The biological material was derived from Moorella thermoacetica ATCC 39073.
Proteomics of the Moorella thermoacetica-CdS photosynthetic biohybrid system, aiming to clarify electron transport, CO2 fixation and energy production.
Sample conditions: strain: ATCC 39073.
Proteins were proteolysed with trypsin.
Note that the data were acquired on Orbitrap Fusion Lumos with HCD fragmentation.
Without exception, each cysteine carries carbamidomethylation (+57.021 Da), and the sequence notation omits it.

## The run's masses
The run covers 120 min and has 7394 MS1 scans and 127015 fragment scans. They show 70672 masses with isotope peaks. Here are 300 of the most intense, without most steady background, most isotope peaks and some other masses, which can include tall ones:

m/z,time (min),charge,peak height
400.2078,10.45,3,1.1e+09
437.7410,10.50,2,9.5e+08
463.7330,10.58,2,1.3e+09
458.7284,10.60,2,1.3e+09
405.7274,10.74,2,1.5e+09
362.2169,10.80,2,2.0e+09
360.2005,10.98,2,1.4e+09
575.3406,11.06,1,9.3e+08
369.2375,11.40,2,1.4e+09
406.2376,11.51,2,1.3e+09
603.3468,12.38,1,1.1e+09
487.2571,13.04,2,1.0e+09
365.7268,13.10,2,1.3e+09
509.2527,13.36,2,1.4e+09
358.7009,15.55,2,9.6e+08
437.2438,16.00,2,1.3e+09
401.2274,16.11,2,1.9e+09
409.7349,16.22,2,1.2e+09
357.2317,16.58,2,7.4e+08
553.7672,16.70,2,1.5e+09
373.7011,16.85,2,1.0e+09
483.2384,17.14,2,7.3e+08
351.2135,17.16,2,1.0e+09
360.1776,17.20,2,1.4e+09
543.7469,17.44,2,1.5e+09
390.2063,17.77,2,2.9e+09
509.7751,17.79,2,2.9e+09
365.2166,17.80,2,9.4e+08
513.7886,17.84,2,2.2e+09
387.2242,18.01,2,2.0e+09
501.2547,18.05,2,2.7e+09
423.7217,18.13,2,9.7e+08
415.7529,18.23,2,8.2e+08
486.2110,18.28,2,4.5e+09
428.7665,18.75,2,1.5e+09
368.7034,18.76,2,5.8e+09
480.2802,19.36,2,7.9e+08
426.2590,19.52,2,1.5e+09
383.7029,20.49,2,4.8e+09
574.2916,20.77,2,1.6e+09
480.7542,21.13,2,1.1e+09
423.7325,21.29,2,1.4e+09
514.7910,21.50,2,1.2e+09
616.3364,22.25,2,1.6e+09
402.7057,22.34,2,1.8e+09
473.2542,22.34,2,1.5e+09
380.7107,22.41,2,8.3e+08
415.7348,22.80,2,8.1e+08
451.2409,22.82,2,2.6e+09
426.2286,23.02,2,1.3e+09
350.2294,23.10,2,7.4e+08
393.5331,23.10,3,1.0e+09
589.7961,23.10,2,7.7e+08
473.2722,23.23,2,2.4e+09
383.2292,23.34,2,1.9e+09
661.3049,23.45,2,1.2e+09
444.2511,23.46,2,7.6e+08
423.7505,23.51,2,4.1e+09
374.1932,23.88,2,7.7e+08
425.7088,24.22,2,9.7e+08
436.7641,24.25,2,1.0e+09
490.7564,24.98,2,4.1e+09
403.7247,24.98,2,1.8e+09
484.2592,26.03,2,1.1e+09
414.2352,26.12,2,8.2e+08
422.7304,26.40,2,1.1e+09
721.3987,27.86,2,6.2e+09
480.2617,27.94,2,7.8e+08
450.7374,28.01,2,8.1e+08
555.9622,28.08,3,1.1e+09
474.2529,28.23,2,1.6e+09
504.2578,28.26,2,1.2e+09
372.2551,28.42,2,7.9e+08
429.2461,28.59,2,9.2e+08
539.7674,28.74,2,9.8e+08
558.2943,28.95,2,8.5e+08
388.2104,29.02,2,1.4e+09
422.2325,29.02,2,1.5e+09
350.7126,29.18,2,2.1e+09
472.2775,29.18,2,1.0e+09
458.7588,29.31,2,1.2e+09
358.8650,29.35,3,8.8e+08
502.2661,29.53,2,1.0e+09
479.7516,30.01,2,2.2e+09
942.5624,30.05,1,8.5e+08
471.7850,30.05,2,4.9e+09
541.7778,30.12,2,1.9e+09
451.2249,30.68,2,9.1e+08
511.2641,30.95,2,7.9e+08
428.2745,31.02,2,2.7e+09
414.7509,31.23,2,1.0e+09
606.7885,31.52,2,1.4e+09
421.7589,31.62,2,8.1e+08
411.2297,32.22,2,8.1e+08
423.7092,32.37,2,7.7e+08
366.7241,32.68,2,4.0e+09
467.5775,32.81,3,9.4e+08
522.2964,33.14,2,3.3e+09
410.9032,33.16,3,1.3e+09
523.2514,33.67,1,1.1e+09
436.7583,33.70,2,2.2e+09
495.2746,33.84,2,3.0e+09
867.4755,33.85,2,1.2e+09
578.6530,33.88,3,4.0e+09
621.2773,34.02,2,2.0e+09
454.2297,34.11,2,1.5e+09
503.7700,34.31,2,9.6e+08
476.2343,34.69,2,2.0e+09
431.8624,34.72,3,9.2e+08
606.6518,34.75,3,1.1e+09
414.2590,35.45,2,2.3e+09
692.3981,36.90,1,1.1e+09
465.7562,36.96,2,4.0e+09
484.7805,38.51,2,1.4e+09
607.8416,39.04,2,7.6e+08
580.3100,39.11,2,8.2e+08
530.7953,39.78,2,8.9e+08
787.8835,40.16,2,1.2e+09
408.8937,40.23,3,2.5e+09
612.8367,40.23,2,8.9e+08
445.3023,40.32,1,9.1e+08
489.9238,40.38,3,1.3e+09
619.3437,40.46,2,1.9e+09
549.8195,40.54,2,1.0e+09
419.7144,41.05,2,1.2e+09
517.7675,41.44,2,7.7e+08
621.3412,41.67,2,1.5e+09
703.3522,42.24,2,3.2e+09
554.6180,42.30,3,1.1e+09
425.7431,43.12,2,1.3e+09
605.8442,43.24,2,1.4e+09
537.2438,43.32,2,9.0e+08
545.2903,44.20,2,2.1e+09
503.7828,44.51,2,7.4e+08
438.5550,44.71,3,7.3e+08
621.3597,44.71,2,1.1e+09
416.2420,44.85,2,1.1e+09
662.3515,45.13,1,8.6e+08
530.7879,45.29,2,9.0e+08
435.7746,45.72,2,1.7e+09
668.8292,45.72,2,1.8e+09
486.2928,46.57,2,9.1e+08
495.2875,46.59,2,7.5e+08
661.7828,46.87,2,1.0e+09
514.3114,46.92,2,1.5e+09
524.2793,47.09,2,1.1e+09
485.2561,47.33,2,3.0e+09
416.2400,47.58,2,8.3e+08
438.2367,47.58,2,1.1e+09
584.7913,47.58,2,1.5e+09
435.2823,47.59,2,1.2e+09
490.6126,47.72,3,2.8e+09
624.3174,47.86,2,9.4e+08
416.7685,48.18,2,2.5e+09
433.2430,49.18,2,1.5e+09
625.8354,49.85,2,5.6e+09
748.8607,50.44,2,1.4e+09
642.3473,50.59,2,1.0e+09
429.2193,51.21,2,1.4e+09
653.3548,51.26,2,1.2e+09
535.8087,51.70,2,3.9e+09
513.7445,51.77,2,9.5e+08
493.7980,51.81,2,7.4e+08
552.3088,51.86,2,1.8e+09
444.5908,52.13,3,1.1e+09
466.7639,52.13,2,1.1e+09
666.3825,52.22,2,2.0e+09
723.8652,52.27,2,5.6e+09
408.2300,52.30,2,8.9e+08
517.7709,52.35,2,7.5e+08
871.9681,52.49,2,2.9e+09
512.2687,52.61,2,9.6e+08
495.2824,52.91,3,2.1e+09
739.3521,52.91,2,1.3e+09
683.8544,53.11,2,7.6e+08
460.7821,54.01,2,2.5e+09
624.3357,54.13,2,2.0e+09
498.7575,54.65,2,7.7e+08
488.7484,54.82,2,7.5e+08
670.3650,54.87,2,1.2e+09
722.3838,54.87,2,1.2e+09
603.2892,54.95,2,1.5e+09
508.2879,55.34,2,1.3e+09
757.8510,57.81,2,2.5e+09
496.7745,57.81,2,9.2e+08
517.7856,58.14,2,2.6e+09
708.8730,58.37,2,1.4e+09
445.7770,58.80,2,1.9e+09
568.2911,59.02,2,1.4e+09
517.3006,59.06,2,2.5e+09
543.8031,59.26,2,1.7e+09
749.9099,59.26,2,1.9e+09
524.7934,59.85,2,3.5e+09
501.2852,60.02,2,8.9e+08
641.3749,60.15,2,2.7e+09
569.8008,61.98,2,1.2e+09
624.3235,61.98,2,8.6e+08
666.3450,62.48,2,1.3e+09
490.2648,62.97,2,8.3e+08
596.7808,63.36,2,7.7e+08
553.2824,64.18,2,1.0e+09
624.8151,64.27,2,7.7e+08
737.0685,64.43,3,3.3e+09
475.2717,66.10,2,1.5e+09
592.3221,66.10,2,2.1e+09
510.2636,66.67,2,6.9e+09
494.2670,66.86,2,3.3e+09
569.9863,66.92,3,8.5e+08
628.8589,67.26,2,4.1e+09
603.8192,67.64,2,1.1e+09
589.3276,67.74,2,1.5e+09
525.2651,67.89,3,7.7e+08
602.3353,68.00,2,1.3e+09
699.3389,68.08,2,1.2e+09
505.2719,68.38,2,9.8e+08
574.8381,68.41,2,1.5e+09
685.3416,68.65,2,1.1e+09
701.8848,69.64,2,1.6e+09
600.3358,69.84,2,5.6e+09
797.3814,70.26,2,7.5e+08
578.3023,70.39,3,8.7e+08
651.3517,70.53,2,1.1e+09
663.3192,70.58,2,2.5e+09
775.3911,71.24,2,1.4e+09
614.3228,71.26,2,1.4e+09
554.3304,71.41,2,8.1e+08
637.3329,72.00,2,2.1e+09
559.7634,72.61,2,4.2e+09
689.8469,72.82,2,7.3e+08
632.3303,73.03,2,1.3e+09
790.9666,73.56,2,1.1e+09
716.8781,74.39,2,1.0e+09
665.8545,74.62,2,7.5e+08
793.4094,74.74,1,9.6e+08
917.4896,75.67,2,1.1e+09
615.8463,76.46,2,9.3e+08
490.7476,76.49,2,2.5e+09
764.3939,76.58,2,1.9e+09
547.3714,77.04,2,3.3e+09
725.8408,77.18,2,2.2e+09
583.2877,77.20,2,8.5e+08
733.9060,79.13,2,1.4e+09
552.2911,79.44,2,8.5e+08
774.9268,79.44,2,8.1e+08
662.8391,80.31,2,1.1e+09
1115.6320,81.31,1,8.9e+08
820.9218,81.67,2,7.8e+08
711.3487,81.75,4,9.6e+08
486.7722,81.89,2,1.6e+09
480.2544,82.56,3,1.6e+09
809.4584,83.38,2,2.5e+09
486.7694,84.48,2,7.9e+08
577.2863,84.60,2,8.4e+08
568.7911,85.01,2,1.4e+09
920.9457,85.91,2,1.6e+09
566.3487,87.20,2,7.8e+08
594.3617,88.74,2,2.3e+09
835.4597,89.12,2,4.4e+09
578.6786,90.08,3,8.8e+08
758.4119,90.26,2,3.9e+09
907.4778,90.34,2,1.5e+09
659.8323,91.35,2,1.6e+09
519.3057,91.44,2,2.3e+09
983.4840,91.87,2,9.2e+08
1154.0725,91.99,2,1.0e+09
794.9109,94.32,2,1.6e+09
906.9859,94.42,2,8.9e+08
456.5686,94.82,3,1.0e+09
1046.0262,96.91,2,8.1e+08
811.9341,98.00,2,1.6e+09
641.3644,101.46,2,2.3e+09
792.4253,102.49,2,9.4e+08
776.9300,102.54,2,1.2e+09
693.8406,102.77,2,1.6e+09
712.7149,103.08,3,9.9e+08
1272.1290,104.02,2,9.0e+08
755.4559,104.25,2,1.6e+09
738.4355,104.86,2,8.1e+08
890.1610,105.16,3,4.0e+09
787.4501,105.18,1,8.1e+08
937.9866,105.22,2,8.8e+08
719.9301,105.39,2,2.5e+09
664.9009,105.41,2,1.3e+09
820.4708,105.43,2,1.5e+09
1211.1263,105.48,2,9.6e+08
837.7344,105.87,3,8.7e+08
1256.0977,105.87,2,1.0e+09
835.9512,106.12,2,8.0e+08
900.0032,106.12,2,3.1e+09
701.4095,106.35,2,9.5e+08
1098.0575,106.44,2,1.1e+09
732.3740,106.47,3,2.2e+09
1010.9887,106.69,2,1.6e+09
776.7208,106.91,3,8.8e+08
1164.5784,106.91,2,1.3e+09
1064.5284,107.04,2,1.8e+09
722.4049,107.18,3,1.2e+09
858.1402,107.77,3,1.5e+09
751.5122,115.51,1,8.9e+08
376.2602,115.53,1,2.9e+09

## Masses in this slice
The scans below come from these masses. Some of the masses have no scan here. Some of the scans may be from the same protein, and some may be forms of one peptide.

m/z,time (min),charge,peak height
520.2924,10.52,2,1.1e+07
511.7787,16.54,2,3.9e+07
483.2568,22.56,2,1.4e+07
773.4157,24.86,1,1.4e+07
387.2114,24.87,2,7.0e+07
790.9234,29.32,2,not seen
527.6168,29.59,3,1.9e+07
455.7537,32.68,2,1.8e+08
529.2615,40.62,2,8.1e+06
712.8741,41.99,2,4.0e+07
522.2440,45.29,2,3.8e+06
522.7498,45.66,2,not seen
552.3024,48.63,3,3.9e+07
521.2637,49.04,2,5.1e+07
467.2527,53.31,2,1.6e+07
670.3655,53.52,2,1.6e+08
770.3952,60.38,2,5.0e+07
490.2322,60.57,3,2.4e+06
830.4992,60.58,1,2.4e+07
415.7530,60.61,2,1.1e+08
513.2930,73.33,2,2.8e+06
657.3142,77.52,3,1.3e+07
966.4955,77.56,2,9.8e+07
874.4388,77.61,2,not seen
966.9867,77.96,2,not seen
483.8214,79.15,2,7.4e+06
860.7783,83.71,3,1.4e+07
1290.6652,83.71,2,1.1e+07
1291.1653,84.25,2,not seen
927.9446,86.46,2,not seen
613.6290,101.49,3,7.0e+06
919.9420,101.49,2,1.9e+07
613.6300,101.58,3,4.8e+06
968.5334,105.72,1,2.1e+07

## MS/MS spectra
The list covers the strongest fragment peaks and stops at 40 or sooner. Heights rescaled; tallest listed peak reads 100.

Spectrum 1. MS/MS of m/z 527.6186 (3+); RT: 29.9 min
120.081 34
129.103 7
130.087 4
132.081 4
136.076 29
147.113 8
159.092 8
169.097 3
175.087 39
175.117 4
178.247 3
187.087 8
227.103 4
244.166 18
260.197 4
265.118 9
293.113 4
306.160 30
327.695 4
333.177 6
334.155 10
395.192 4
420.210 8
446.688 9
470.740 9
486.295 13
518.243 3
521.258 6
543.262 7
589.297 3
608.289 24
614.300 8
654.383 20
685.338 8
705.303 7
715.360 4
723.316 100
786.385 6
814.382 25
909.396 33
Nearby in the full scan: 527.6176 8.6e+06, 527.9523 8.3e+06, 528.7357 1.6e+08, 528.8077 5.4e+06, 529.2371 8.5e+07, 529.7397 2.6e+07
Peak assignments: [(147.113, "y1"), (260.197, "y2"), (486.295, "y4"), (654.383, "y6"), (327.695, "y6(2+)"), (543.262, "b6"), (614.300, "b7"), (685.338, "b8"), (814.382, "b9"), (129.103, "y1-18"), (130.087, "y1-17"), (786.385, "a9")]
Putative IDs:
* RGSGQGAAEIPAPEIK, probability 0.99
Protein: Acetyl-CoA carboxylase, biotin carboxyl carrier protein (Moth_1525, Q2RIA5)

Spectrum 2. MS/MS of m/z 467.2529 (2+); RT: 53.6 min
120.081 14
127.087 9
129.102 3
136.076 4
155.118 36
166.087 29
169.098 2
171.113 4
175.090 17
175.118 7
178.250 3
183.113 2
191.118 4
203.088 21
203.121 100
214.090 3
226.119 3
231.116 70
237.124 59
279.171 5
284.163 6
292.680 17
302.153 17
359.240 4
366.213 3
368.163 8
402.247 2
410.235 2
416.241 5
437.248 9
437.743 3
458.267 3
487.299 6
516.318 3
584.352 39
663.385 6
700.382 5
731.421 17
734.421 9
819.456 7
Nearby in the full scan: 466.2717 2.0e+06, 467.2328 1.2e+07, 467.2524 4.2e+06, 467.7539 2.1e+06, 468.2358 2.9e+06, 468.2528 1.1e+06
Peak assignments: [(175.118, "y1"), (359.240, "y3"), (487.299, "y4"), (584.352, "y5"), (292.680, "y5(2+)"), (731.421, "y6"), (366.213, "y6(2+)"), (203.088, "b2"), (284.163, "y5-17(2+)"), (175.090, "a2"), (120.081, "Imm-F")]
Putative IDs:
* AMFPQIAR, probability 0.98
Protein: Acetyl-CoA carboxylase, biotin carboxyl carrier protein (Moth_1525, Q2RIA5)

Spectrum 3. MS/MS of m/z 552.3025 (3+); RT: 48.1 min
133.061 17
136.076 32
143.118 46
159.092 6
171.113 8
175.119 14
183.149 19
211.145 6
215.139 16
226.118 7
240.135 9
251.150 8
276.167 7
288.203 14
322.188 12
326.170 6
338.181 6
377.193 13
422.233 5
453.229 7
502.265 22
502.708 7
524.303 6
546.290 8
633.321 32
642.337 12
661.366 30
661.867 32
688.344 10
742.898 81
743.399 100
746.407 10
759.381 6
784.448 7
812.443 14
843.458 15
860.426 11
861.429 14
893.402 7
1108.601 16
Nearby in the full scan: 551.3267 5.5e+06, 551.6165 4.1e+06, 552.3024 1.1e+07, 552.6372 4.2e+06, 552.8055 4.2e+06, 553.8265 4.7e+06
Peak assignments: [(175.119, "y1"), (288.203, "y2"), (546.290, "y4"), (633.321, "y5"), (746.407, "y6"), (843.458, "y7"), (422.233, "y7(2+)"), (1108.601, "y10"), (661.366, "y12(2+)"), (742.898, "y13(2+)"), (171.113, "b2"), (812.443, "b8"), (143.118, "a2"), (784.448, "a8"), (183.149, "int. PI-28"), (211.145, "int. PI"), (377.193, "int. YGR"), (136.076, "Imm-Y"), (661.867, "y12(2+) iso1"), (743.399, "y13(2+) iso1")]
Putative IDs:
* GLYGRPPAPISEEIR, probability 0.99
Protein: Acetyl-CoA carboxylase, biotin carboxyl carrier protein (Moth_1525, Q2RIA5)
Probably co-isolated: EITAWPETR/2 at m/z 551.78, with y2 276.167, y4 502.265, y5 688.344, y6 759.381, y7 860.426

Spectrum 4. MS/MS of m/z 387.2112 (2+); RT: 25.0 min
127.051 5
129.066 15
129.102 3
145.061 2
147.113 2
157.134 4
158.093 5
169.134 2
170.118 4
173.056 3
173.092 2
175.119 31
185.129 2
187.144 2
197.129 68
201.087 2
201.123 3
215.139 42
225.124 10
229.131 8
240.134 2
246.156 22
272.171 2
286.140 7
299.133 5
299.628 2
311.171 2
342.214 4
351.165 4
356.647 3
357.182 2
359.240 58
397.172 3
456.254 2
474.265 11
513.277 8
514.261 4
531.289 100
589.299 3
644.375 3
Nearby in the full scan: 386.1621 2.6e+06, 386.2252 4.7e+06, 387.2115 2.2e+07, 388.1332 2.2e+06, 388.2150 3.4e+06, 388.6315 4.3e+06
Peak assignments: [(175.119, "y1"), (246.156, "y2"), (359.240, "y3"), (474.265, "y4"), (531.289, "y5"), (644.375, "y6"), (158.093, "y1-17"), (229.131, "y2-17"), (342.214, "y3-17"), (456.254, "y4-18"), (513.277, "y5-18"), (514.261, "y5-17"), (225.124, "b2-18"), (397.172, "b4-18"), (215.139, "a2"), (145.061, "int. GD-28"), (157.134, "int. LA-28"), (173.056, "int. GD"), (185.129, "int. LA"), (286.140, "int. IGD")]
Putative IDs:
* EIGDLAR, probability 0.99
Protein: Acetyl-CoA carboxylase, biotin carboxyl carrier protein (Moth_1525, Q2RIA5)

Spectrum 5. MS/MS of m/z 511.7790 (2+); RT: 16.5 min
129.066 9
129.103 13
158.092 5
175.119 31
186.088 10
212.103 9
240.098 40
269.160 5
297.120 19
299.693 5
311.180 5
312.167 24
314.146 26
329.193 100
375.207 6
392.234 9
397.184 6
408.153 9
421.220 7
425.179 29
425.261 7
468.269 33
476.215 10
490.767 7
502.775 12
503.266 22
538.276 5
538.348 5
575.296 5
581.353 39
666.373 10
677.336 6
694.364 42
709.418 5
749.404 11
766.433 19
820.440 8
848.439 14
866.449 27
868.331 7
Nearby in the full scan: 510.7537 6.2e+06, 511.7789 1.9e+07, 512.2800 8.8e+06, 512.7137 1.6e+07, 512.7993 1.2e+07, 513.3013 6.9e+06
Peak assignments: [(175.119, "y1"), (329.193, "y3"), (299.693, "y5(2+)"), (392.234, "y7(2+)"), (240.098, "b2"), (297.120, "b3"), (425.179, "b4"), (694.364, "b6"), (848.439, "b8"), (158.092, "y1-17"), (312.167, "y3-17"), (468.269, "y4-17"), (581.353, "y5-17"), (709.418, "y6-17"), (766.433, "y7-17"), (408.153, "b4-17"), (677.336, "b6-17"), (212.103, "a2"), (397.184, "a4"), (666.373, "a6"), (820.440, "a8"), (502.775, "p-18(2+)"), (503.266, "p-17(2+)"), (186.088, "int. QG"), (314.146, "int. QGQ")]
Putative IDs:
* [-17.0265]-QQGQLRPGR, probability 0.99
Protein: Acetyl-CoA carboxylase, biotin carboxyl carrier protein (Moth_1525, Q2RIA5)

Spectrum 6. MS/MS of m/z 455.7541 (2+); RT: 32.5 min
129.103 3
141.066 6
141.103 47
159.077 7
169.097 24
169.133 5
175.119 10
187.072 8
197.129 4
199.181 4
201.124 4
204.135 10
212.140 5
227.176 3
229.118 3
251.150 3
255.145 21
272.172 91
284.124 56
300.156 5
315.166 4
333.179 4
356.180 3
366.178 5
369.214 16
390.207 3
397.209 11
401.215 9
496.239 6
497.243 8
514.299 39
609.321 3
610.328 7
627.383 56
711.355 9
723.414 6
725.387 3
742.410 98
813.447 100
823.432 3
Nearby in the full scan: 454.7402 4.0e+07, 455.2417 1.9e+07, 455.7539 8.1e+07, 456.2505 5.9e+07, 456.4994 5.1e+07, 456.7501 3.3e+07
Peak assignments: [(175.119, "y1"), (272.172, "y2"), (401.215, "y3"), (514.299, "y4"), (627.383, "y5"), (742.410, "y6"), (813.447, "y7"), (169.097, "b2"), (284.124, "b3"), (397.209, "b4"), (255.145, "y2-17"), (725.387, "y6-17"), (141.103, "a2"), (369.214, "a4"), (159.077, "int. AD-28"), (187.072, "int. AD"), (199.181, "int. IL-28"), (201.124, "int. DI-28"), (227.176, "int. IL"), (229.118, "int. DI"), (300.156, "int. ADI")]
Putative IDs:
* PADILEPR, probability 0.99
Protein: Acetyl-CoA carboxylase, biotin carboxyl carrier protein (Moth_1525, Q2RIA5)

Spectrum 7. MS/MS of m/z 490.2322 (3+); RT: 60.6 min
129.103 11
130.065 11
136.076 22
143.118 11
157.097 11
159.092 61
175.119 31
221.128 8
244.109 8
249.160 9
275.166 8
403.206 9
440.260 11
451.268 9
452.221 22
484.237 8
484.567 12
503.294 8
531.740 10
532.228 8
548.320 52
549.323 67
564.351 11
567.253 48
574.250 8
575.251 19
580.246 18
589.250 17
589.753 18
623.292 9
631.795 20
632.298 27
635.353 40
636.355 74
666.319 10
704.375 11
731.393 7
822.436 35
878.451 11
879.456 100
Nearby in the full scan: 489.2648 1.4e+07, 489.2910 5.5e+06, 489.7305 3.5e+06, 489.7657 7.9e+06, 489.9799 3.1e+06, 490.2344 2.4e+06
Peak assignments: none
Putative IDs: unidentified

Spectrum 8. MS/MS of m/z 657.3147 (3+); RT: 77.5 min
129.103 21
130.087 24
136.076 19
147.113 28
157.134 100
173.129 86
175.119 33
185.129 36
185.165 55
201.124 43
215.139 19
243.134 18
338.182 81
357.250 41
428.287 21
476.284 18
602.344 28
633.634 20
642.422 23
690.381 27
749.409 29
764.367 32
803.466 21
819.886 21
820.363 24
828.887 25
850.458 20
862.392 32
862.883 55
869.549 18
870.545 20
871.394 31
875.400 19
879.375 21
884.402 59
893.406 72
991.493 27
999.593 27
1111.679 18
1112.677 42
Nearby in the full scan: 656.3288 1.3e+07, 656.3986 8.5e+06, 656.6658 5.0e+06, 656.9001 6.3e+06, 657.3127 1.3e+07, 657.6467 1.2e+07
Peak assignments: [(147.113, "y1"), (764.367, "y14(2+)"), (828.887, "y15(2+)"), (893.406, "y16(2+)"), (633.634, "y17(3+)"), (185.129, "b2"), (129.103, "y1-18"), (130.087, "y1-17"), (819.886, "y15-18(2+)"), (884.402, "y16-18(2+)"), (157.134, "a2")]
Putative IDs:
* ALEETGITELNLESEGVK and a calcium ion in place of two protons (+37.947 Da), position not fixed by the fragments, probability 0.40
Protein: Acetyl-CoA carboxylase, biotin carboxyl carrier protein (Moth_1525, Q2RIA5), if the peptide is right

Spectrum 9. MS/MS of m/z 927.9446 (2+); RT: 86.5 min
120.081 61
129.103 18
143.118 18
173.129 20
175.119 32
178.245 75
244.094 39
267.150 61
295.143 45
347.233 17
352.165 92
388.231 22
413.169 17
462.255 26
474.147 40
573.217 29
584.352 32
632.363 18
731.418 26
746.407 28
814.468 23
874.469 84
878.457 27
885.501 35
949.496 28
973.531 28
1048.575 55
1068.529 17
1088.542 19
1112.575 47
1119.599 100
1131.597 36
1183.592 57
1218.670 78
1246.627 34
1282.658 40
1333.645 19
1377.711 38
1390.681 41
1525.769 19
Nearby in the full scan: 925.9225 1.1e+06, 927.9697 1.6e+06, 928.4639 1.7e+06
Against scan 2, this peptide measures about 921.38 Da heavier. Shared peaks include that scan's y1, y5 and y6.
Peak assignments: [(175.119, "y1"), (584.352, "y5"), (731.418, "y6"), (878.457, "y7"), (949.496, "y8"), (1183.592, "y10"), (1282.658, "y11"), (244.094, "b2"), (474.147, "b4"), (573.217, "b5"), (885.501, "y8-64"), (1119.599, "y10-64"), (1218.670, "y11-64"), (120.081, "Imm-F")]
Putative IDs:
* NEDDVVAYAM[+15.9949]FPQIAR, probability 0.90
Protein: Acetyl-CoA carboxylase, biotin carboxyl carrier protein (Moth_1525, Q2RIA5)

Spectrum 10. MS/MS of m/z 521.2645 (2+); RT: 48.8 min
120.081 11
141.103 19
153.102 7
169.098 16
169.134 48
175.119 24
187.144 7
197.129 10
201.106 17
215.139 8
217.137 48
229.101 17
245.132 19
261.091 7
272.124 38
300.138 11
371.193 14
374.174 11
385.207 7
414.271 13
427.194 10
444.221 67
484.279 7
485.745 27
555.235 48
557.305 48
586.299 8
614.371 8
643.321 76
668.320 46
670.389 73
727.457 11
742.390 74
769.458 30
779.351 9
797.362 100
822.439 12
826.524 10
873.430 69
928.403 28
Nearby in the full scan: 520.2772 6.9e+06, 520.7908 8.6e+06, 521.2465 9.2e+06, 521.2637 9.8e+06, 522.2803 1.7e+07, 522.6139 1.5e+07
Peak assignments: [(175.119, "y1"), (586.299, "y4"), (643.321, "y5"), (742.390, "y6"), (873.430, "y7"), (485.745, "y8(2+)"), (169.098, "b2"), (300.138, "b3"), (141.103, "a2"), (120.081, "Imm-F")]
Putative IDs:
* APMVGTFYR, probability 0.99
Protein: Acetyl-CoA carboxylase, biotin carboxyl carrier protein (Moth_1525, Q2RIA5)
Probably co-isolated: LMEIGCYR/2 at m/z 521.25, with b2 245.132, b3 374.174, y4 555.235, y5 668.320, y6 797.362, y7 928.403

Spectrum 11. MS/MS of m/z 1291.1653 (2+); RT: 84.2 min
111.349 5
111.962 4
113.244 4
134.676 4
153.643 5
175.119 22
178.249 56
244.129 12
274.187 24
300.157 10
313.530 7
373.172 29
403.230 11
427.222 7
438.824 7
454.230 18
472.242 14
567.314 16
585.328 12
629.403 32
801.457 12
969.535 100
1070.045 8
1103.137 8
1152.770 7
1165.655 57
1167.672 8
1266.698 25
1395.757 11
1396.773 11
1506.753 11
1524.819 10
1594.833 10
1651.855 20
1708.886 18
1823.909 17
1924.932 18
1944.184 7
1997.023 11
Peak assignments: [(175.119, "y1"), (274.187, "y2"), (403.230, "y3"), (629.403, "y5"), (801.457, "y7"), (969.535, "y9"), (1165.655, "y11"), (1266.698, "y12"), (1395.757, "y13"), (1594.833, "y15"), (1651.855, "y16"), (1708.886, "y17"), (1823.909, "y18"), (1924.932, "y19"), (244.129, "b3"), (373.172, "b4"), (472.242, "b5"), (585.328, "b6"), (1506.753, "y14-17"), (454.230, "b5-18"), (567.314, "b6-18"), (300.157, "int. AEV")]
Putative IDs:
* TAAEVLATDGGAQETPVPAGDIIEVR at M+1, probability 0.99
Protein: Acetyl-CoA carboxylase, biotin carboxyl carrier protein (Moth_1525, Q2RIA5)

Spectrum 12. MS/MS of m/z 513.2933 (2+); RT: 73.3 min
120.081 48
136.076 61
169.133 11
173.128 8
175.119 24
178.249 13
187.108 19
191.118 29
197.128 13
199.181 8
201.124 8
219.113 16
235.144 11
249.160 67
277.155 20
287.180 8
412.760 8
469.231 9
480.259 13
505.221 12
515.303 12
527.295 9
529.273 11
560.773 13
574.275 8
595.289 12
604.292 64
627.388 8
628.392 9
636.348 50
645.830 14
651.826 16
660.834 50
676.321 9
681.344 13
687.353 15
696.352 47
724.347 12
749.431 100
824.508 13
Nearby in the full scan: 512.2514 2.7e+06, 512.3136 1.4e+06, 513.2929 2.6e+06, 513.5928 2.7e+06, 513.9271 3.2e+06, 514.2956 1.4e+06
Peak assignments: [(175.119, "y1"), (480.259, "y4"), (636.348, "y6"), (749.431, "y7"), (277.155, "b2"), (249.160, "a2"), (191.118, "int. AF-28"), (219.113, "int. AF"), (120.081, "Imm-F"), (136.076, "Imm-Y")]
Putative IDs:
* YILGVAFSR, probability 0.99
Protein: Glycosyltransferase RgtA/B/C/D-like domain-containing protein (Moth_0665, Q2RKP8)

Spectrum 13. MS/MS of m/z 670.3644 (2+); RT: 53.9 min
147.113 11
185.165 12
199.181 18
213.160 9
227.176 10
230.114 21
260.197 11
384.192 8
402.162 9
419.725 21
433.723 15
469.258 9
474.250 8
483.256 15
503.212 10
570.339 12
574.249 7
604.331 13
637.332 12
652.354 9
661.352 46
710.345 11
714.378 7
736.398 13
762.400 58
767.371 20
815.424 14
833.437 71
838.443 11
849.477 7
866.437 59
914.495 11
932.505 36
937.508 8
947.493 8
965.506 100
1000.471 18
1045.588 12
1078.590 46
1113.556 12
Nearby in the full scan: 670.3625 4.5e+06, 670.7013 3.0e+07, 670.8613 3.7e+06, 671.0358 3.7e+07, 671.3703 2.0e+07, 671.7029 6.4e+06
Peak assignments: [(570.339, "y5"), (1000.471, "y9"), (1113.556, "y10"), (227.176, "b2"), (199.181, "a2"), (661.352, "p-18(2+)")]
Putative IDs:
* LIIGDEEPIQGR, probability 0.55
Protein: Acetyl-CoA carboxylase, biotin carboxyl carrier protein (Moth_1525, Q2RIA5), if the peptide is right

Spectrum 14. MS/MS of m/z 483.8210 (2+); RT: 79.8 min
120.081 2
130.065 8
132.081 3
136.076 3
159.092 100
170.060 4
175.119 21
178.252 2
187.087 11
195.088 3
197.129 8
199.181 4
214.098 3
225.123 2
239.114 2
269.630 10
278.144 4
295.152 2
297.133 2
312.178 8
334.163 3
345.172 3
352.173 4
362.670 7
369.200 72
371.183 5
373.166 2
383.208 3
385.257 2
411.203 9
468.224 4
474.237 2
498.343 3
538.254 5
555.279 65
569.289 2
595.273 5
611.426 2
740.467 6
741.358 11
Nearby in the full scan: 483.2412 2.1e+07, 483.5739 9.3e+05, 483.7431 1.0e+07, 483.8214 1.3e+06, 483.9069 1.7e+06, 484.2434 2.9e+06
Peak assignments: [(175.119, "y1"), (498.343, "y4"), (611.426, "y5"), (740.467, "y6"), (199.181, "a2")]
Putative IDs:
* LIEIPIIR, probability 0.75
Protein: Glycosyltransferase RgtA/B/C/D-like domain-containing protein (Moth_0665, Q2RKP8), if the peptide is right

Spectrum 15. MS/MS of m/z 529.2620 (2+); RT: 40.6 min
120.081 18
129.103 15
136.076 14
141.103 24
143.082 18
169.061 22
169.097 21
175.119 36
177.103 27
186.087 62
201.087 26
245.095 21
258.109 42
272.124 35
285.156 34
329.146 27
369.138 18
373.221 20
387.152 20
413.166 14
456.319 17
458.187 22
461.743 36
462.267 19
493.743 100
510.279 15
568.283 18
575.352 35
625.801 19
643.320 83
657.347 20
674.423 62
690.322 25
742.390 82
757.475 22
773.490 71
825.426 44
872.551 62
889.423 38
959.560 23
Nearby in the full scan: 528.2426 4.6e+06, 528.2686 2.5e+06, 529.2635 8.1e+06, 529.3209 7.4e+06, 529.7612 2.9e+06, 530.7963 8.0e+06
Against scan 10, the neutral mass is about 15.99 Da heavier. The peaks in common include scan 10's b2, y1, y5 and y6. Moved by the same mass, divided by the ion's charge: that scan's y7 to 889.423, y8(2+) to 493.743.
Peak assignments: [(175.119, "y1"), (643.320, "y5"), (742.390, "y6"), (889.423, "y7"), (493.743, "y8(2+)"), (169.097, "b2"), (568.283, "y4-18"), (825.426, "y7-64"), (461.743, "y8-64(2+)"), (141.103, "a2"), (120.081, "Imm-F"), (136.076, "Imm-Y")]
Putative IDs:
* APM[+15.9949]VGTFYR, probability 0.99
Protein: Acetyl-CoA carboxylase, biotin carboxyl carrier protein (Moth_1525, Q2RIA5)
Probably co-isolated: GQVVVLVTSR/2 at m/z 529.32, with b2 186.087, b3 285.156, y4 462.267, y5 575.352, y6 674.423, y7 773.490, y8 872.551

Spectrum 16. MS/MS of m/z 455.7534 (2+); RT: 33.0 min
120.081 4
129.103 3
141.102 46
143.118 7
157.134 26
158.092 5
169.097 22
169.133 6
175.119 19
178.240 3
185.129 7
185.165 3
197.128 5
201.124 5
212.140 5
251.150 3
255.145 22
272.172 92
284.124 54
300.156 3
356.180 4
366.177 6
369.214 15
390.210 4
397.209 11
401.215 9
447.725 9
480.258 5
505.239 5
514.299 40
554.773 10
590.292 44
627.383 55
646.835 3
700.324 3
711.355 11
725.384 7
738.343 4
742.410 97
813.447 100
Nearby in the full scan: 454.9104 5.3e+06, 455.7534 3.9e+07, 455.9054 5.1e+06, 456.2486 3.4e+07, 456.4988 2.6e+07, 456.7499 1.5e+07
Same precursor as scan 6 and at about the same time. Shared peaks include that scan's b4, y1, y2, y3, y4, y5, y6 and y7.
Peak assignments: [(175.119, "y1"), (272.172, "y2"), (401.215, "y3"), (514.299, "y4"), (627.383, "y5"), (742.410, "y6"), (813.447, "y7"), (169.097, "b2"), (284.124, "b3"), (397.209, "b4"), (158.092, "y1-17"), (255.145, "y2-17"), (725.384, "y6-17"), (141.102, "a2"), (369.214, "a4"), (300.156, "int. ADI")]
Putative IDs:
* PADILEPR, probability 0.99
Protein: Acetyl-CoA carboxylase, biotin carboxyl carrier protein (Moth_1525, Q2RIA5)

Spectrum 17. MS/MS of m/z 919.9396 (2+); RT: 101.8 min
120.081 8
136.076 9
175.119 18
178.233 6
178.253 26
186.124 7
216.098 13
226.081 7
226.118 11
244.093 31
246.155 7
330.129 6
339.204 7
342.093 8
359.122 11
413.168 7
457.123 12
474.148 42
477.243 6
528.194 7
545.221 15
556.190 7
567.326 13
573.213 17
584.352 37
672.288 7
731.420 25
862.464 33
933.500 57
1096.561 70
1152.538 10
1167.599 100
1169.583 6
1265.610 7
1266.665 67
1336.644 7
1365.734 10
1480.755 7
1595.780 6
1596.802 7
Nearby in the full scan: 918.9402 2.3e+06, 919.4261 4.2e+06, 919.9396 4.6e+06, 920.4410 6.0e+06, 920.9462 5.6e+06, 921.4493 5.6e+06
Relative to scan 9, the neutral mass is about 16.01 Da lighter. Shared peaks include that scan's b2, b4, b5, y1, y5 and y6. Moved by the same mass: scan 9's y7 to 862.464, y8 to 933.500, y10 to 1167.599, y11 to 1266.665.
Peak assignments: [(175.119, "y1"), (246.155, "y2"), (584.352, "y5"), (731.420, "y6"), (862.464, "y7"), (933.500, "y8"), (1096.561, "y9"), (1167.599, "y10"), (1266.665, "y11"), (1365.734, "y12"), (1480.755, "y13"), (1595.780, "y14"), (244.093, "b2"), (359.122, "b3"), (474.148, "b4"), (573.213, "b5"), (672.288, "b6"), (567.326, "y5-17"), (226.081, "b2-18"), (342.093, "b3-17"), (457.123, "b4-17"), (556.190, "b5-17"), (216.098, "a2"), (545.221, "a5"), (226.118, "int. PQ"), (330.129, "int. DDV"), (339.204, "int. PQI"), (120.081, "Imm-F"), (136.076, "Imm-Y")]
Putative IDs:
* NEDDVVAYAMFPQIAR, probability 0.99
Protein: Acetyl-CoA carboxylase, biotin carboxyl carrier protein (Moth_1525, Q2RIA5)

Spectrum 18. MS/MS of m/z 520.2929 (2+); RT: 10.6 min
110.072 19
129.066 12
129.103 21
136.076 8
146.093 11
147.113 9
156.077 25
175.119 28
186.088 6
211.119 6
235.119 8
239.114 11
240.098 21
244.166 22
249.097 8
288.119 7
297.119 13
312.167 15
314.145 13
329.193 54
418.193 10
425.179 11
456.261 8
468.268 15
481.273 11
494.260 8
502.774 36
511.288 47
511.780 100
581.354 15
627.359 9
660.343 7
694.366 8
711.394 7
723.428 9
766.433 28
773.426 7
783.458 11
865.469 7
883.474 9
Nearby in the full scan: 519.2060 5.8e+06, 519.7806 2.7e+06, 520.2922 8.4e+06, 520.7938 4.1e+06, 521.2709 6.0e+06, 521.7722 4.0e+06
Against scan 5, this peptide measures about 17.03 Da heavier. Shared peaks include scan 5's y1 and y3. Shifted by that mass: scan 5's b3 to 314.145, b6 to 711.394, b8 to 865.469.
Peak assignments: [(175.119, "y1"), (329.193, "y3"), (783.458, "y7"), (456.261, "y8(2+)"), (314.145, "b3"), (711.394, "b6"), (865.469, "b8"), (312.167, "y3-17"), (468.268, "y4-17"), (581.354, "y5-17"), (766.433, "y7-17"), (239.114, "b2-18"), (240.098, "b2-17"), (297.119, "b3-17"), (425.179, "b4-17"), (694.366, "b6-17"), (511.288, "p-18(2+)"), (511.780, "p-17(2+)"), (186.088, "int. QG")]
Putative IDs:
* QQGQLRPGR, probability 0.99
Protein: Acetyl-CoA carboxylase, biotin carboxyl carrier protein (Moth_1525, Q2RIA5)

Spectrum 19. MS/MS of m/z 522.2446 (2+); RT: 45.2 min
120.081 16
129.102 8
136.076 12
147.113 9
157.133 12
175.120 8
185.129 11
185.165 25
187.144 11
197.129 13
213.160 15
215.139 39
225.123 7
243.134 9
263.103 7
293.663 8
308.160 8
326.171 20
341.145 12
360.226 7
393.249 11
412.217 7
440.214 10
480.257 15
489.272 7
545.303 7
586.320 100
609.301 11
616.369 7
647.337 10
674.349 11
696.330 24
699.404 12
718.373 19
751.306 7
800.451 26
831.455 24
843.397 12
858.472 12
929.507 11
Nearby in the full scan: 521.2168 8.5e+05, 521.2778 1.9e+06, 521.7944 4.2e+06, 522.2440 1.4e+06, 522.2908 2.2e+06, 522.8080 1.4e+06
Peak assignments: [(175.120, "y1"), (480.257, "y4"), (609.301, "y5"), (696.330, "y6"), (843.397, "y7"), (120.081, "Imm-F")]
Putative IDs:
* EAFSEFSAR, probability 0.90
Protein: Glycosyltransferase RgtA/B/C/D-like domain-containing protein (Moth_0665, Q2RKP8)
Probably co-isolated: IAALEGELAR/2 at m/z 521.80, with b2 185.129, y5 545.303, y6 674.349, y8 858.472, y9 929.507

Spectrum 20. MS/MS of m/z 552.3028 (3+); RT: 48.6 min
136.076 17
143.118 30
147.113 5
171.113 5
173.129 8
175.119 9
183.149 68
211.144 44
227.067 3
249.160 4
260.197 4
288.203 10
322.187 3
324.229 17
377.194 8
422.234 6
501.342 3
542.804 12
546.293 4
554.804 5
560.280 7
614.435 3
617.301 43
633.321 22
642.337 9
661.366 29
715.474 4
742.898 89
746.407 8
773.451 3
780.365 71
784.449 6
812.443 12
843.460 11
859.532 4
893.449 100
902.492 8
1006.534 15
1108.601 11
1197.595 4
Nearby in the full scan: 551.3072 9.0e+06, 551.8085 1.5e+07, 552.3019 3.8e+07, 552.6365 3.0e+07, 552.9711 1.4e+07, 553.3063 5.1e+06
Same precursor as scan 3 and at about the same time. The peaks in common include scan 3's y4, y5, y6, y7, y7(2+), y10, y12(2+) and y13(2+).
Peak assignments: [(175.119, "y1"), (288.203, "y2"), (546.293, "y4"), (633.321, "y5"), (746.407, "y6"), (843.460, "y7"), (422.234, "y7(2+)"), (1108.601, "y10"), (554.804, "y10(2+)"), (661.366, "y12(2+)"), (742.898, "y13(2+)"), (171.113, "b2"), (812.443, "b8"), (143.118, "a2"), (784.449, "a8"), (377.194, "int. YGR"), (136.076, "Imm-Y")]
Putative IDs:
* GLYGRPPAPISEEIR, probability 0.99
Protein: Acetyl-CoA carboxylase, biotin carboxyl carrier protein (Moth_1525, Q2RIA5)

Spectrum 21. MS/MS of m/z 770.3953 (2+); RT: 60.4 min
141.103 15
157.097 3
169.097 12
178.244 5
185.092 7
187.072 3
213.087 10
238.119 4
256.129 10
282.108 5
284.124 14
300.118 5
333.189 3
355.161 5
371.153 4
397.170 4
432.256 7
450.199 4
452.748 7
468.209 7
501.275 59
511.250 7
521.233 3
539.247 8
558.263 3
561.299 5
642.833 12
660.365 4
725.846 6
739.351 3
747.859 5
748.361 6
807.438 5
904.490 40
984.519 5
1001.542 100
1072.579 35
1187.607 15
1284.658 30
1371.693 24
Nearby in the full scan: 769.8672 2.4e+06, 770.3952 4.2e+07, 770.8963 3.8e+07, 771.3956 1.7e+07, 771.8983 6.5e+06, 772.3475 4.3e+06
Peak assignments: [(333.189, "y3"), (432.256, "y4"), (561.299, "y5"), (660.365, "y6"), (807.438, "y7"), (904.490, "y8"), (452.748, "y8(2+)"), (1001.542, "y9"), (501.275, "y9(2+)"), (1072.579, "y10"), (1187.607, "y11"), (1284.658, "y12"), (642.833, "y12(2+)"), (1371.693, "y13"), (169.097, "b2"), (256.129, "b3"), (468.209, "b5"), (539.247, "b6"), (984.519, "y9-17"), (238.119, "b3-18"), (450.199, "b5-18"), (521.233, "b6-18"), (141.103, "a2"), (511.250, "a6"), (157.097, "int. VG"), (185.092, "int. PS"), (187.072, "int. DA"), (213.087, "int. PD"), (282.108, "int. SPD-18"), (284.124, "int. PDA"), (300.118, "int. SPD"), (397.170, "int. PSPD")]
Putative IDs:
* APSPDAPPFVEVGTR, probability 0.99
Protein: Acetyl-CoA carboxylase, biotin carboxyl carrier protein (Moth_1525, Q2RIA5)

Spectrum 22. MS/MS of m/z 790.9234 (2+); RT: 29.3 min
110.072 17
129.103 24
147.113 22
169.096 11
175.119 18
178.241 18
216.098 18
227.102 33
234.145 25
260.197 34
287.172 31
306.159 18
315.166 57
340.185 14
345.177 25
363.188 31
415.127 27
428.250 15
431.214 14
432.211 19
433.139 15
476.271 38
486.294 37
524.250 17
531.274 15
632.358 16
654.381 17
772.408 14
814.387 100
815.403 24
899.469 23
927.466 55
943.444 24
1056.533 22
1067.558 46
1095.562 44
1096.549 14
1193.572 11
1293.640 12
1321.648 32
Same neutral mass as scan 1, at another charge. The peaks in common include that scan's b9, y1, y2, y4 and y6.
Peak assignments: [(147.113, "y1"), (260.197, "y2"), (486.294, "y4"), (654.381, "y6"), (814.387, "b9"), (927.466, "b10"), (1095.562, "b12"), (1321.648, "b14"), (129.103, "y1-18"), (899.469, "a10"), (1067.558, "a12"), (340.185, "int. EIP")]
Putative IDs:
* RGSGQGAAEIPAPEIK, probability 0.90
Protein: Acetyl-CoA carboxylase, biotin carboxyl carrier protein (Moth_1525, Q2RIA5)

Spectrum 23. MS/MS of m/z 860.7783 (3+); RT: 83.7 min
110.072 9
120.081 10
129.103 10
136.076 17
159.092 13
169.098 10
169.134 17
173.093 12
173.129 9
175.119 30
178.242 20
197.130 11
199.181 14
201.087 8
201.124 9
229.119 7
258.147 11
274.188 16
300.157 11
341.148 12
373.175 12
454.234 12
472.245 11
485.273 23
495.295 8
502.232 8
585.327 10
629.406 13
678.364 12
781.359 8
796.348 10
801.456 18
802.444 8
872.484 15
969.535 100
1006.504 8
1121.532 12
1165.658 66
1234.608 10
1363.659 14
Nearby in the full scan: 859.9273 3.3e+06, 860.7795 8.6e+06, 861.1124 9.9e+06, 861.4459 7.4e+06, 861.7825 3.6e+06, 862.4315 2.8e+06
Peak assignments: [(175.119, "y1"), (274.188, "y2"), (629.406, "y5"), (801.456, "y7"), (872.484, "y8"), (969.535, "y9"), (485.273, "y9(2+)"), (1165.658, "y11"), (173.093, "b2"), (373.175, "b4"), (472.245, "b5"), (585.327, "b6"), (454.234, "b5-18"), (169.098, "int. PA"), (169.134, "int. PV-28"), (197.130, "int. PV"), (201.087, "int. AE"), (201.124, "int. EV-28"), (229.119, "int. EV"), (300.157, "int. AEV"), (341.148, "int. PAGD")]
Putative IDs:
* TAAEVLATDGGAQETPVPAGDIIEVR, probability 0.90
Protein: Acetyl-CoA carboxylase, biotin carboxyl carrier protein (Moth_1525, Q2RIA5)

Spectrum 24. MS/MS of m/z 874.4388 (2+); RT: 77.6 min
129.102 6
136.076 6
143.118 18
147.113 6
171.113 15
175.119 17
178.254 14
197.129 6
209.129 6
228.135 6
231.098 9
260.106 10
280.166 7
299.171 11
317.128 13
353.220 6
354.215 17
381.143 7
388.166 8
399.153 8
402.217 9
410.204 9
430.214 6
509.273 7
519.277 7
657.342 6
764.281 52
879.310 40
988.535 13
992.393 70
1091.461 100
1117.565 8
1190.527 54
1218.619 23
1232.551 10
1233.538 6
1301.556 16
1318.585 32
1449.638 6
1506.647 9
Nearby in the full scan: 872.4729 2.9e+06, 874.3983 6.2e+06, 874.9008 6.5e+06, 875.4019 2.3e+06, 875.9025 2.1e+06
Peak assignments: [(147.113, "y1"), (519.277, "y5"), (988.535, "y9"), (1117.565, "y10"), (1218.619, "y11"), (129.102, "y1-18"), (399.153, "b4-18"), (231.098, "a2")]
Putative IDs:
* EETGITELNLESEGVK, probability 0.85
Protein: Acetyl-CoA carboxylase, biotin carboxyl carrier protein (Moth_1525, Q2RIA5)

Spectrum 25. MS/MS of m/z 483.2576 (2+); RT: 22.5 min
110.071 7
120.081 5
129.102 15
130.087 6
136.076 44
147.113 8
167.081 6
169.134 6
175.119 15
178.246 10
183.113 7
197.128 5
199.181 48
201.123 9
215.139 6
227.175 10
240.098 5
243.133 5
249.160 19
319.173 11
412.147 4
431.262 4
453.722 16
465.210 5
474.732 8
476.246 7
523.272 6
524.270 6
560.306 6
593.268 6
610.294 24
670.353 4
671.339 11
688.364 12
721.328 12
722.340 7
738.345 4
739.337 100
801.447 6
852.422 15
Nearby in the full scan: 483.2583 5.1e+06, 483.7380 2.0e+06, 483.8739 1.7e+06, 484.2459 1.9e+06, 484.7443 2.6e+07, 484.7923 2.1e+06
Peak assignments: [(175.119, "y1"), (319.173, "y3"), (610.294, "y5"), (739.337, "y6"), (852.422, "y7"), (227.175, "b2"), (465.210, "y4-17"), (593.268, "y5-17"), (721.328, "y6-18"), (199.181, "a2"), (215.139, "int. IE-28"), (243.133, "int. IE"), (136.076, "Imm-Y")]
Putative IDs:
* LIEQYGSR, probability 0.99
Protein: Glycosyltransferase RgtA/B/C/D-like domain-containing protein (Moth_0665, Q2RKP8)

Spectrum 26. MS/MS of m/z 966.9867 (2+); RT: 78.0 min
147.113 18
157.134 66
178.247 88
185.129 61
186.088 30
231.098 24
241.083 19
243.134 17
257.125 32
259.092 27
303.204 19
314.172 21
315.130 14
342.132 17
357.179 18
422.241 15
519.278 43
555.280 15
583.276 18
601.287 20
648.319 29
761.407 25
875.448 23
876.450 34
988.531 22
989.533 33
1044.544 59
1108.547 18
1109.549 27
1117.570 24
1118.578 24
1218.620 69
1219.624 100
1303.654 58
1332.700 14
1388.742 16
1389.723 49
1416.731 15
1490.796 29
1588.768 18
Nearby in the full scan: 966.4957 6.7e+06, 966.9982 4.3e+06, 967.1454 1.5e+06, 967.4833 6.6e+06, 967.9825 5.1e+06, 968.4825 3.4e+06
Peak assignments: [(147.113, "y1"), (303.204, "y3"), (519.278, "y5"), (648.319, "y6"), (761.407, "y7"), (989.533, "y9"), (1118.578, "y10"), (1219.624, "y11"), (1332.700, "y12"), (1389.723, "y13"), (185.129, "b2"), (314.172, "b3"), (601.287, "b6"), (583.276, "b6-18"), (157.134, "a2"), (231.098, "int. ET"), (241.083, "int. EE-18"), (243.134, "int. LE"), (259.092, "int. EE")]
Putative IDs:
* ALEETGITELN[+0.9840]LESEGVK, probability 0.45
Protein: Acetyl-CoA carboxylase, biotin carboxyl carrier protein (Moth_1525, Q2RIA5), if the peptide is right

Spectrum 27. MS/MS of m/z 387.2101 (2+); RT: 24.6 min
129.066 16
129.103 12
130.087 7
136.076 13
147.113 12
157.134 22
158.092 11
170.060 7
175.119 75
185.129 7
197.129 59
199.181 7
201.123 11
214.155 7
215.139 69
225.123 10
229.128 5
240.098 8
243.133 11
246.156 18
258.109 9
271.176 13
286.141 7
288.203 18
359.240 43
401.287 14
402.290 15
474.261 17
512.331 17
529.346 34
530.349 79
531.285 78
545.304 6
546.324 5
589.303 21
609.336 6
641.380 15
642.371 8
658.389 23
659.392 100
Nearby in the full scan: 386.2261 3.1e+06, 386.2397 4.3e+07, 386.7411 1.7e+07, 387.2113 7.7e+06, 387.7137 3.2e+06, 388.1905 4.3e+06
Same precursor as scan 4 and at about the same time. The peaks in common include that scan's y1, y2, y3, y4 and y5.
Peak assignments: [(175.119, "y1"), (246.156, "y2"), (359.240, "y3"), (474.261, "y4"), (531.285, "y5"), (243.133, "b2"), (158.092, "y1-17"), (229.128, "y2-17"), (225.123, "b2-18"), (215.139, "a2"), (286.141, "int. IGD")]
Putative IDs:
* EIGDLAR, probability 0.99
Protein: Acetyl-CoA carboxylase, biotin carboxyl carrier protein (Moth_1525, Q2RIA5)

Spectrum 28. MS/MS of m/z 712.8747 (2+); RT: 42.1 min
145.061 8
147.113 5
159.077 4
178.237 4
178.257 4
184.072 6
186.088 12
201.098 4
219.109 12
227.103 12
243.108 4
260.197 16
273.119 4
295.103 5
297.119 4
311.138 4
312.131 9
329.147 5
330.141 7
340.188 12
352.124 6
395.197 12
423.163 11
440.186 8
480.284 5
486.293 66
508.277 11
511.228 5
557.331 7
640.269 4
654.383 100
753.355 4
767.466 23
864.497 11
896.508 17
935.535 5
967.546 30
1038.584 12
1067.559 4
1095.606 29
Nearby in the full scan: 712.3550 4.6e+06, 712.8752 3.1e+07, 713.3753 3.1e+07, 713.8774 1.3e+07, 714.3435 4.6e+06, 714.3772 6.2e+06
Relative to scan 22, the neutral mass is about 156.10 Da lighter. Recurring here: that scan's y1, y2, y4 and y6.
Peak assignments: [(147.113, "y1"), (260.197, "y2"), (486.293, "y4"), (557.331, "y5"), (654.383, "y6"), (767.466, "y7"), (896.508, "y8"), (967.546, "y9"), (1038.584, "y10"), (1095.606, "y11"), (145.061, "b2"), (330.141, "b4"), (184.072, "b3-18"), (312.131, "b4-18"), (440.186, "b6-18"), (511.228, "b7-18"), (640.269, "b8-18"), (753.355, "b9-18"), (186.088, "int. GQ"), (227.103, "int. PE"), (243.108, "int. GQG"), (273.119, "int. SGQ"), (329.147, "int. GAAE"), (340.188, "int. EIP"), (508.277, "int. PAPEI")]
Putative IDs:
* GSGQGAAEIPAPEIK, probability 0.99
Protein: Acetyl-CoA carboxylase, biotin carboxyl carrier protein (Moth_1525, Q2RIA5)

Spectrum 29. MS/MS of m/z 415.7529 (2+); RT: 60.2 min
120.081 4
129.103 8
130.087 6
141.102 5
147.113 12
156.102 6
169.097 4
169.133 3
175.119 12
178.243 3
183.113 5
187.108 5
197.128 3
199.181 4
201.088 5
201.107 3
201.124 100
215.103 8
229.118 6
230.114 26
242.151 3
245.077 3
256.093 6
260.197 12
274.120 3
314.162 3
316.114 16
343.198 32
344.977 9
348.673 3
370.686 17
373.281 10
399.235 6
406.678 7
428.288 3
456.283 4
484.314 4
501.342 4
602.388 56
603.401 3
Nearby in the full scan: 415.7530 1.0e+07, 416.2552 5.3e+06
Peak assignments: [(147.113, "y1"), (260.197, "y2"), (373.281, "y3"), (501.342, "y4"), (602.388, "y5"), (229.118, "b2"), (129.103, "y1-18"), (130.087, "y1-17"), (484.314, "y4-17"), (201.124, "a2"), (230.114, "int. TQ"), (242.151, "int. QL"), (343.198, "int. ITQ"), (456.283, "int. ITQL")]
Putative IDs:
* DITQLIK, probability 0.99
Protein: Acetyl-CoA carboxylase, biotin carboxyl carrier protein (Moth_1525, Q2RIA5)

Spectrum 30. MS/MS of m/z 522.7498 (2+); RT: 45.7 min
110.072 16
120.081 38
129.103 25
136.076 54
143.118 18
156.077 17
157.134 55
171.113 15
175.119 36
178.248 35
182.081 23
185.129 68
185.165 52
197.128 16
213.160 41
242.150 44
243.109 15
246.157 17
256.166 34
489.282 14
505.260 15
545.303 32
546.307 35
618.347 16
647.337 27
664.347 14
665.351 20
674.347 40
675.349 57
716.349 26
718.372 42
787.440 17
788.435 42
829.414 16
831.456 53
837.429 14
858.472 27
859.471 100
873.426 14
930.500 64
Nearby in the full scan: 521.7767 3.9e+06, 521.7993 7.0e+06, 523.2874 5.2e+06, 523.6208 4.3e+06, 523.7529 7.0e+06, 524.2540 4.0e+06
Peak assignments: none
Putative IDs: no peptide assigned

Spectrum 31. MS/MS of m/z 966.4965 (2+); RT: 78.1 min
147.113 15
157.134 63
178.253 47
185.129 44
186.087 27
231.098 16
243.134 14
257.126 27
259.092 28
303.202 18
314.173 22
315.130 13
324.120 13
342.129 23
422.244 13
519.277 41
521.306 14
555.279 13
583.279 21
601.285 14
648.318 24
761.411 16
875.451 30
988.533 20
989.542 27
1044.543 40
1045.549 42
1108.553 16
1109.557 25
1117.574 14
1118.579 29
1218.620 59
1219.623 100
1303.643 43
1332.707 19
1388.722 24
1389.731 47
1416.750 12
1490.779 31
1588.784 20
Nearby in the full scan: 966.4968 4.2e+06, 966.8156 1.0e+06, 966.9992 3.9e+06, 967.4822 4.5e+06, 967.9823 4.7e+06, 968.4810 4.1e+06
Compared with scan 24, the neutral mass is about 184.12 Da heavier. The peaks in common include that scan's y1, y5, y9, y10 and y11.
Peak assignments: [(147.113, "y1"), (303.202, "y3"), (519.277, "y5"), (648.318, "y6"), (761.411, "y7"), (875.451, "y8"), (988.533, "y9"), (1117.574, "y10"), (1218.620, "y11"), (1388.722, "y13"), (185.129, "b2"), (314.173, "b3"), (601.285, "b6"), (583.279, "b6-18"), (157.134, "a2")]
Putative IDs:
* ALEETGITELNLESEGVK, probability 0.99
Protein: Acetyl-CoA carboxylase, biotin carboxyl carrier protein (Moth_1525, Q2RIA5)

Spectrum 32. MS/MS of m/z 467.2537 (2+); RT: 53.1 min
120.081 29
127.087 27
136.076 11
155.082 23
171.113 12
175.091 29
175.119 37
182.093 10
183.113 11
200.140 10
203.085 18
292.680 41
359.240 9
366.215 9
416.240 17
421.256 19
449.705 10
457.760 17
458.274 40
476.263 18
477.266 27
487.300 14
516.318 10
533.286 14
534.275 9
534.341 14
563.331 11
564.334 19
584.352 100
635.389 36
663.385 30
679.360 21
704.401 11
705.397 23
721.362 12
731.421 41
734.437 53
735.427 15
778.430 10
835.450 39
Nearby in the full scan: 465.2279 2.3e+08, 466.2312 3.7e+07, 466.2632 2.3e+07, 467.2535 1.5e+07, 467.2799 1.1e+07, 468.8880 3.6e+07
Same precursor as scan 2. Shared peaks include scan 2's b2, y1, y3, y4, y5, y5(2+), y6 and y6(2+).
Peak assignments: [(175.119, "y1"), (359.240, "y3"), (487.300, "y4"), (584.352, "y5"), (292.680, "y5(2+)"), (731.421, "y6"), (366.215, "y6(2+)"), (203.085, "b2"), (175.091, "a2"), (120.081, "Imm-F")]
Putative IDs:
* AMFPQIAR, probability 0.99
Protein: Acetyl-CoA carboxylase, biotin carboxyl carrier protein (Moth_1525, Q2RIA5)

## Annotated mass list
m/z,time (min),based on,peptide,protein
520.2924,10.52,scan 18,QQGQLRPGR,"Acetyl-CoA carboxylase, biotin carboxyl carrier protein (Q2RIA5)"
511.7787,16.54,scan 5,[-17.0265]-QQGQLRPGR,"Acetyl-CoA carboxylase, biotin carboxyl carrier protein (Q2RIA5)"
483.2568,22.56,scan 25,LIEQYGSR,Glycosyltransferase RgtA/B/C/D-like domain-containing protein (Q2RKP8)
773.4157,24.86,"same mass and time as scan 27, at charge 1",EIGDLAR,"Acetyl-CoA carboxylase, biotin carboxyl carrier protein (Q2RIA5)"
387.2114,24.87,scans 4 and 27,EIGDLAR,"Acetyl-CoA carboxylase, biotin carboxyl carrier protein (Q2RIA5)"
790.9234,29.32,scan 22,RGSGQGAAEIPAPEIK,"Acetyl-CoA carboxylase, biotin carboxyl carrier protein (Q2RIA5)"
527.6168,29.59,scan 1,RGSGQGAAEIPAPEIK,"Acetyl-CoA carboxylase, biotin carboxyl carrier protein (Q2RIA5)"
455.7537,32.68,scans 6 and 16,PADILEPR,"Acetyl-CoA carboxylase, biotin carboxyl carrier protein (Q2RIA5)"
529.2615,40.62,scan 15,APM[+15.9949]VGTFYR,"Acetyl-CoA carboxylase, biotin carboxyl carrier protein (Q2RIA5)"
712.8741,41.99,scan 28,GSGQGAAEIPAPEIK,"Acetyl-CoA carboxylase, biotin carboxyl carrier protein (Q2RIA5)"
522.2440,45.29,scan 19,EAFSEFSAR,Glycosyltransferase RgtA/B/C/D-like domain-containing protein (Q2RKP8)
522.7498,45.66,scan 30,unknown,-
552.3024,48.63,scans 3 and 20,GLYGRPPAPISEEIR,"Acetyl-CoA carboxylase, biotin carboxyl carrier protein (Q2RIA5)"
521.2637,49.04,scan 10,APMVGTFYR,"Acetyl-CoA carboxylase, biotin carboxyl carrier protein (Q2RIA5)"
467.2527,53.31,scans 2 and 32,AMFPQIAR,"Acetyl-CoA carboxylase, biotin carboxyl carrier protein (Q2RIA5)"
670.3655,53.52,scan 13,LIIGDEEPIQGR (uncertain),"Acetyl-CoA carboxylase, biotin carboxyl carrier protein (Q2RIA5), if the peptide is right"
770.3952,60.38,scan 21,APSPDAPPFVEVGTR,"Acetyl-CoA carboxylase, biotin carboxyl carrier protein (Q2RIA5)"
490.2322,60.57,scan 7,unknown,-
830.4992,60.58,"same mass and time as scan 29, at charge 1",DITQLIK,"Acetyl-CoA carboxylase, biotin carboxyl carrier protein (Q2RIA5)"
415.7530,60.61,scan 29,DITQLIK,"Acetyl-CoA carboxylase, biotin carboxyl carrier protein (Q2RIA5)"
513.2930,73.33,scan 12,YILGVAFSR,Glycosyltransferase RgtA/B/C/D-like domain-containing protein (Q2RKP8)
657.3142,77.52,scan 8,ALEETGITELNLESEGVK with a calcium ion in place of two protons (+37.947 Da) (unlocalised) (only a guess),"Acetyl-CoA carboxylase, biotin carboxyl carrier protein (Q2RIA5), if the peptide is right"
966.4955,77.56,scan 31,ALEETGITELNLESEGVK,"Acetyl-CoA carboxylase, biotin carboxyl carrier protein (Q2RIA5)"
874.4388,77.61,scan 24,EETGITELNLESEGVK,"Acetyl-CoA carboxylase, biotin carboxyl carrier protein (Q2RIA5)"
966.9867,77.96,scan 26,ALEETGITELN[+0.9840]LESEGVK (only a guess),"Acetyl-CoA carboxylase, biotin carboxyl carrier protein (Q2RIA5), if the peptide is right"
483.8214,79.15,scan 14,LIEIPIIR (uncertain),"Glycosyltransferase RgtA/B/C/D-like domain-containing protein (Q2RKP8), if the peptide is right"
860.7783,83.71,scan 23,TAAEVLATDGGAQETPVPAGDIIEVR,"Acetyl-CoA carboxylase, biotin carboxyl carrier protein (Q2RIA5)"
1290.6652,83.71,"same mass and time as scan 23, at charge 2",TAAEVLATDGGAQETPVPAGDIIEVR,"Acetyl-CoA carboxylase, biotin carboxyl carrier protein (Q2RIA5)"
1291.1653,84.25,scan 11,TAAEVLATDGGAQETPVPAGDIIEVR at M+1,"Acetyl-CoA carboxylase, biotin carboxyl carrier protein (Q2RIA5)"
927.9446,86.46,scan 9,NEDDVVAYAM[+15.9949]FPQIAR,"Acetyl-CoA carboxylase, biotin carboxyl carrier protein (Q2RIA5)"
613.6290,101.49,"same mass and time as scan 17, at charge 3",NEDDVVAYAMFPQIAR,"Acetyl-CoA carboxylase, biotin carboxyl carrier protein (Q2RIA5)"
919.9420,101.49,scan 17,NEDDVVAYAMFPQIAR,"Acetyl-CoA carboxylase, biotin carboxyl carrier protein (Q2RIA5)"
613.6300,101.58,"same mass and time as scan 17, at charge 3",NEDDVVAYAMFPQIAR,"Acetyl-CoA carboxylase, biotin carboxyl carrier protein (Q2RIA5)"
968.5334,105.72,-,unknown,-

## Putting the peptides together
- Scans 1, 2, 3, 4, 5, 6, 9, 10, 11, 15, 16, 17, 18, 20, 21, 22, 23, 24, 27, 28, 29, 31 and 32: 14 peptides of Acetyl-CoA carboxylase, biotin carboxyl carrier protein (Moth_1525, Q2RIA5). These scans cover residues 397-411, 425-432, 439-461, 468-476, 499-523 and 528-593 of its 643 residues. Scans 8, 13 and 26 may belong here too.
- Scans 12, 19 and 25: 3 peptides of Glycosyltransferase RgtA/B/C/D-like domain-containing protein (Moth_0665, Q2RKP8). These scans cover residues 171-179, 330-337 and 341-349 of its 488 residues. Scan 14 may belong here too.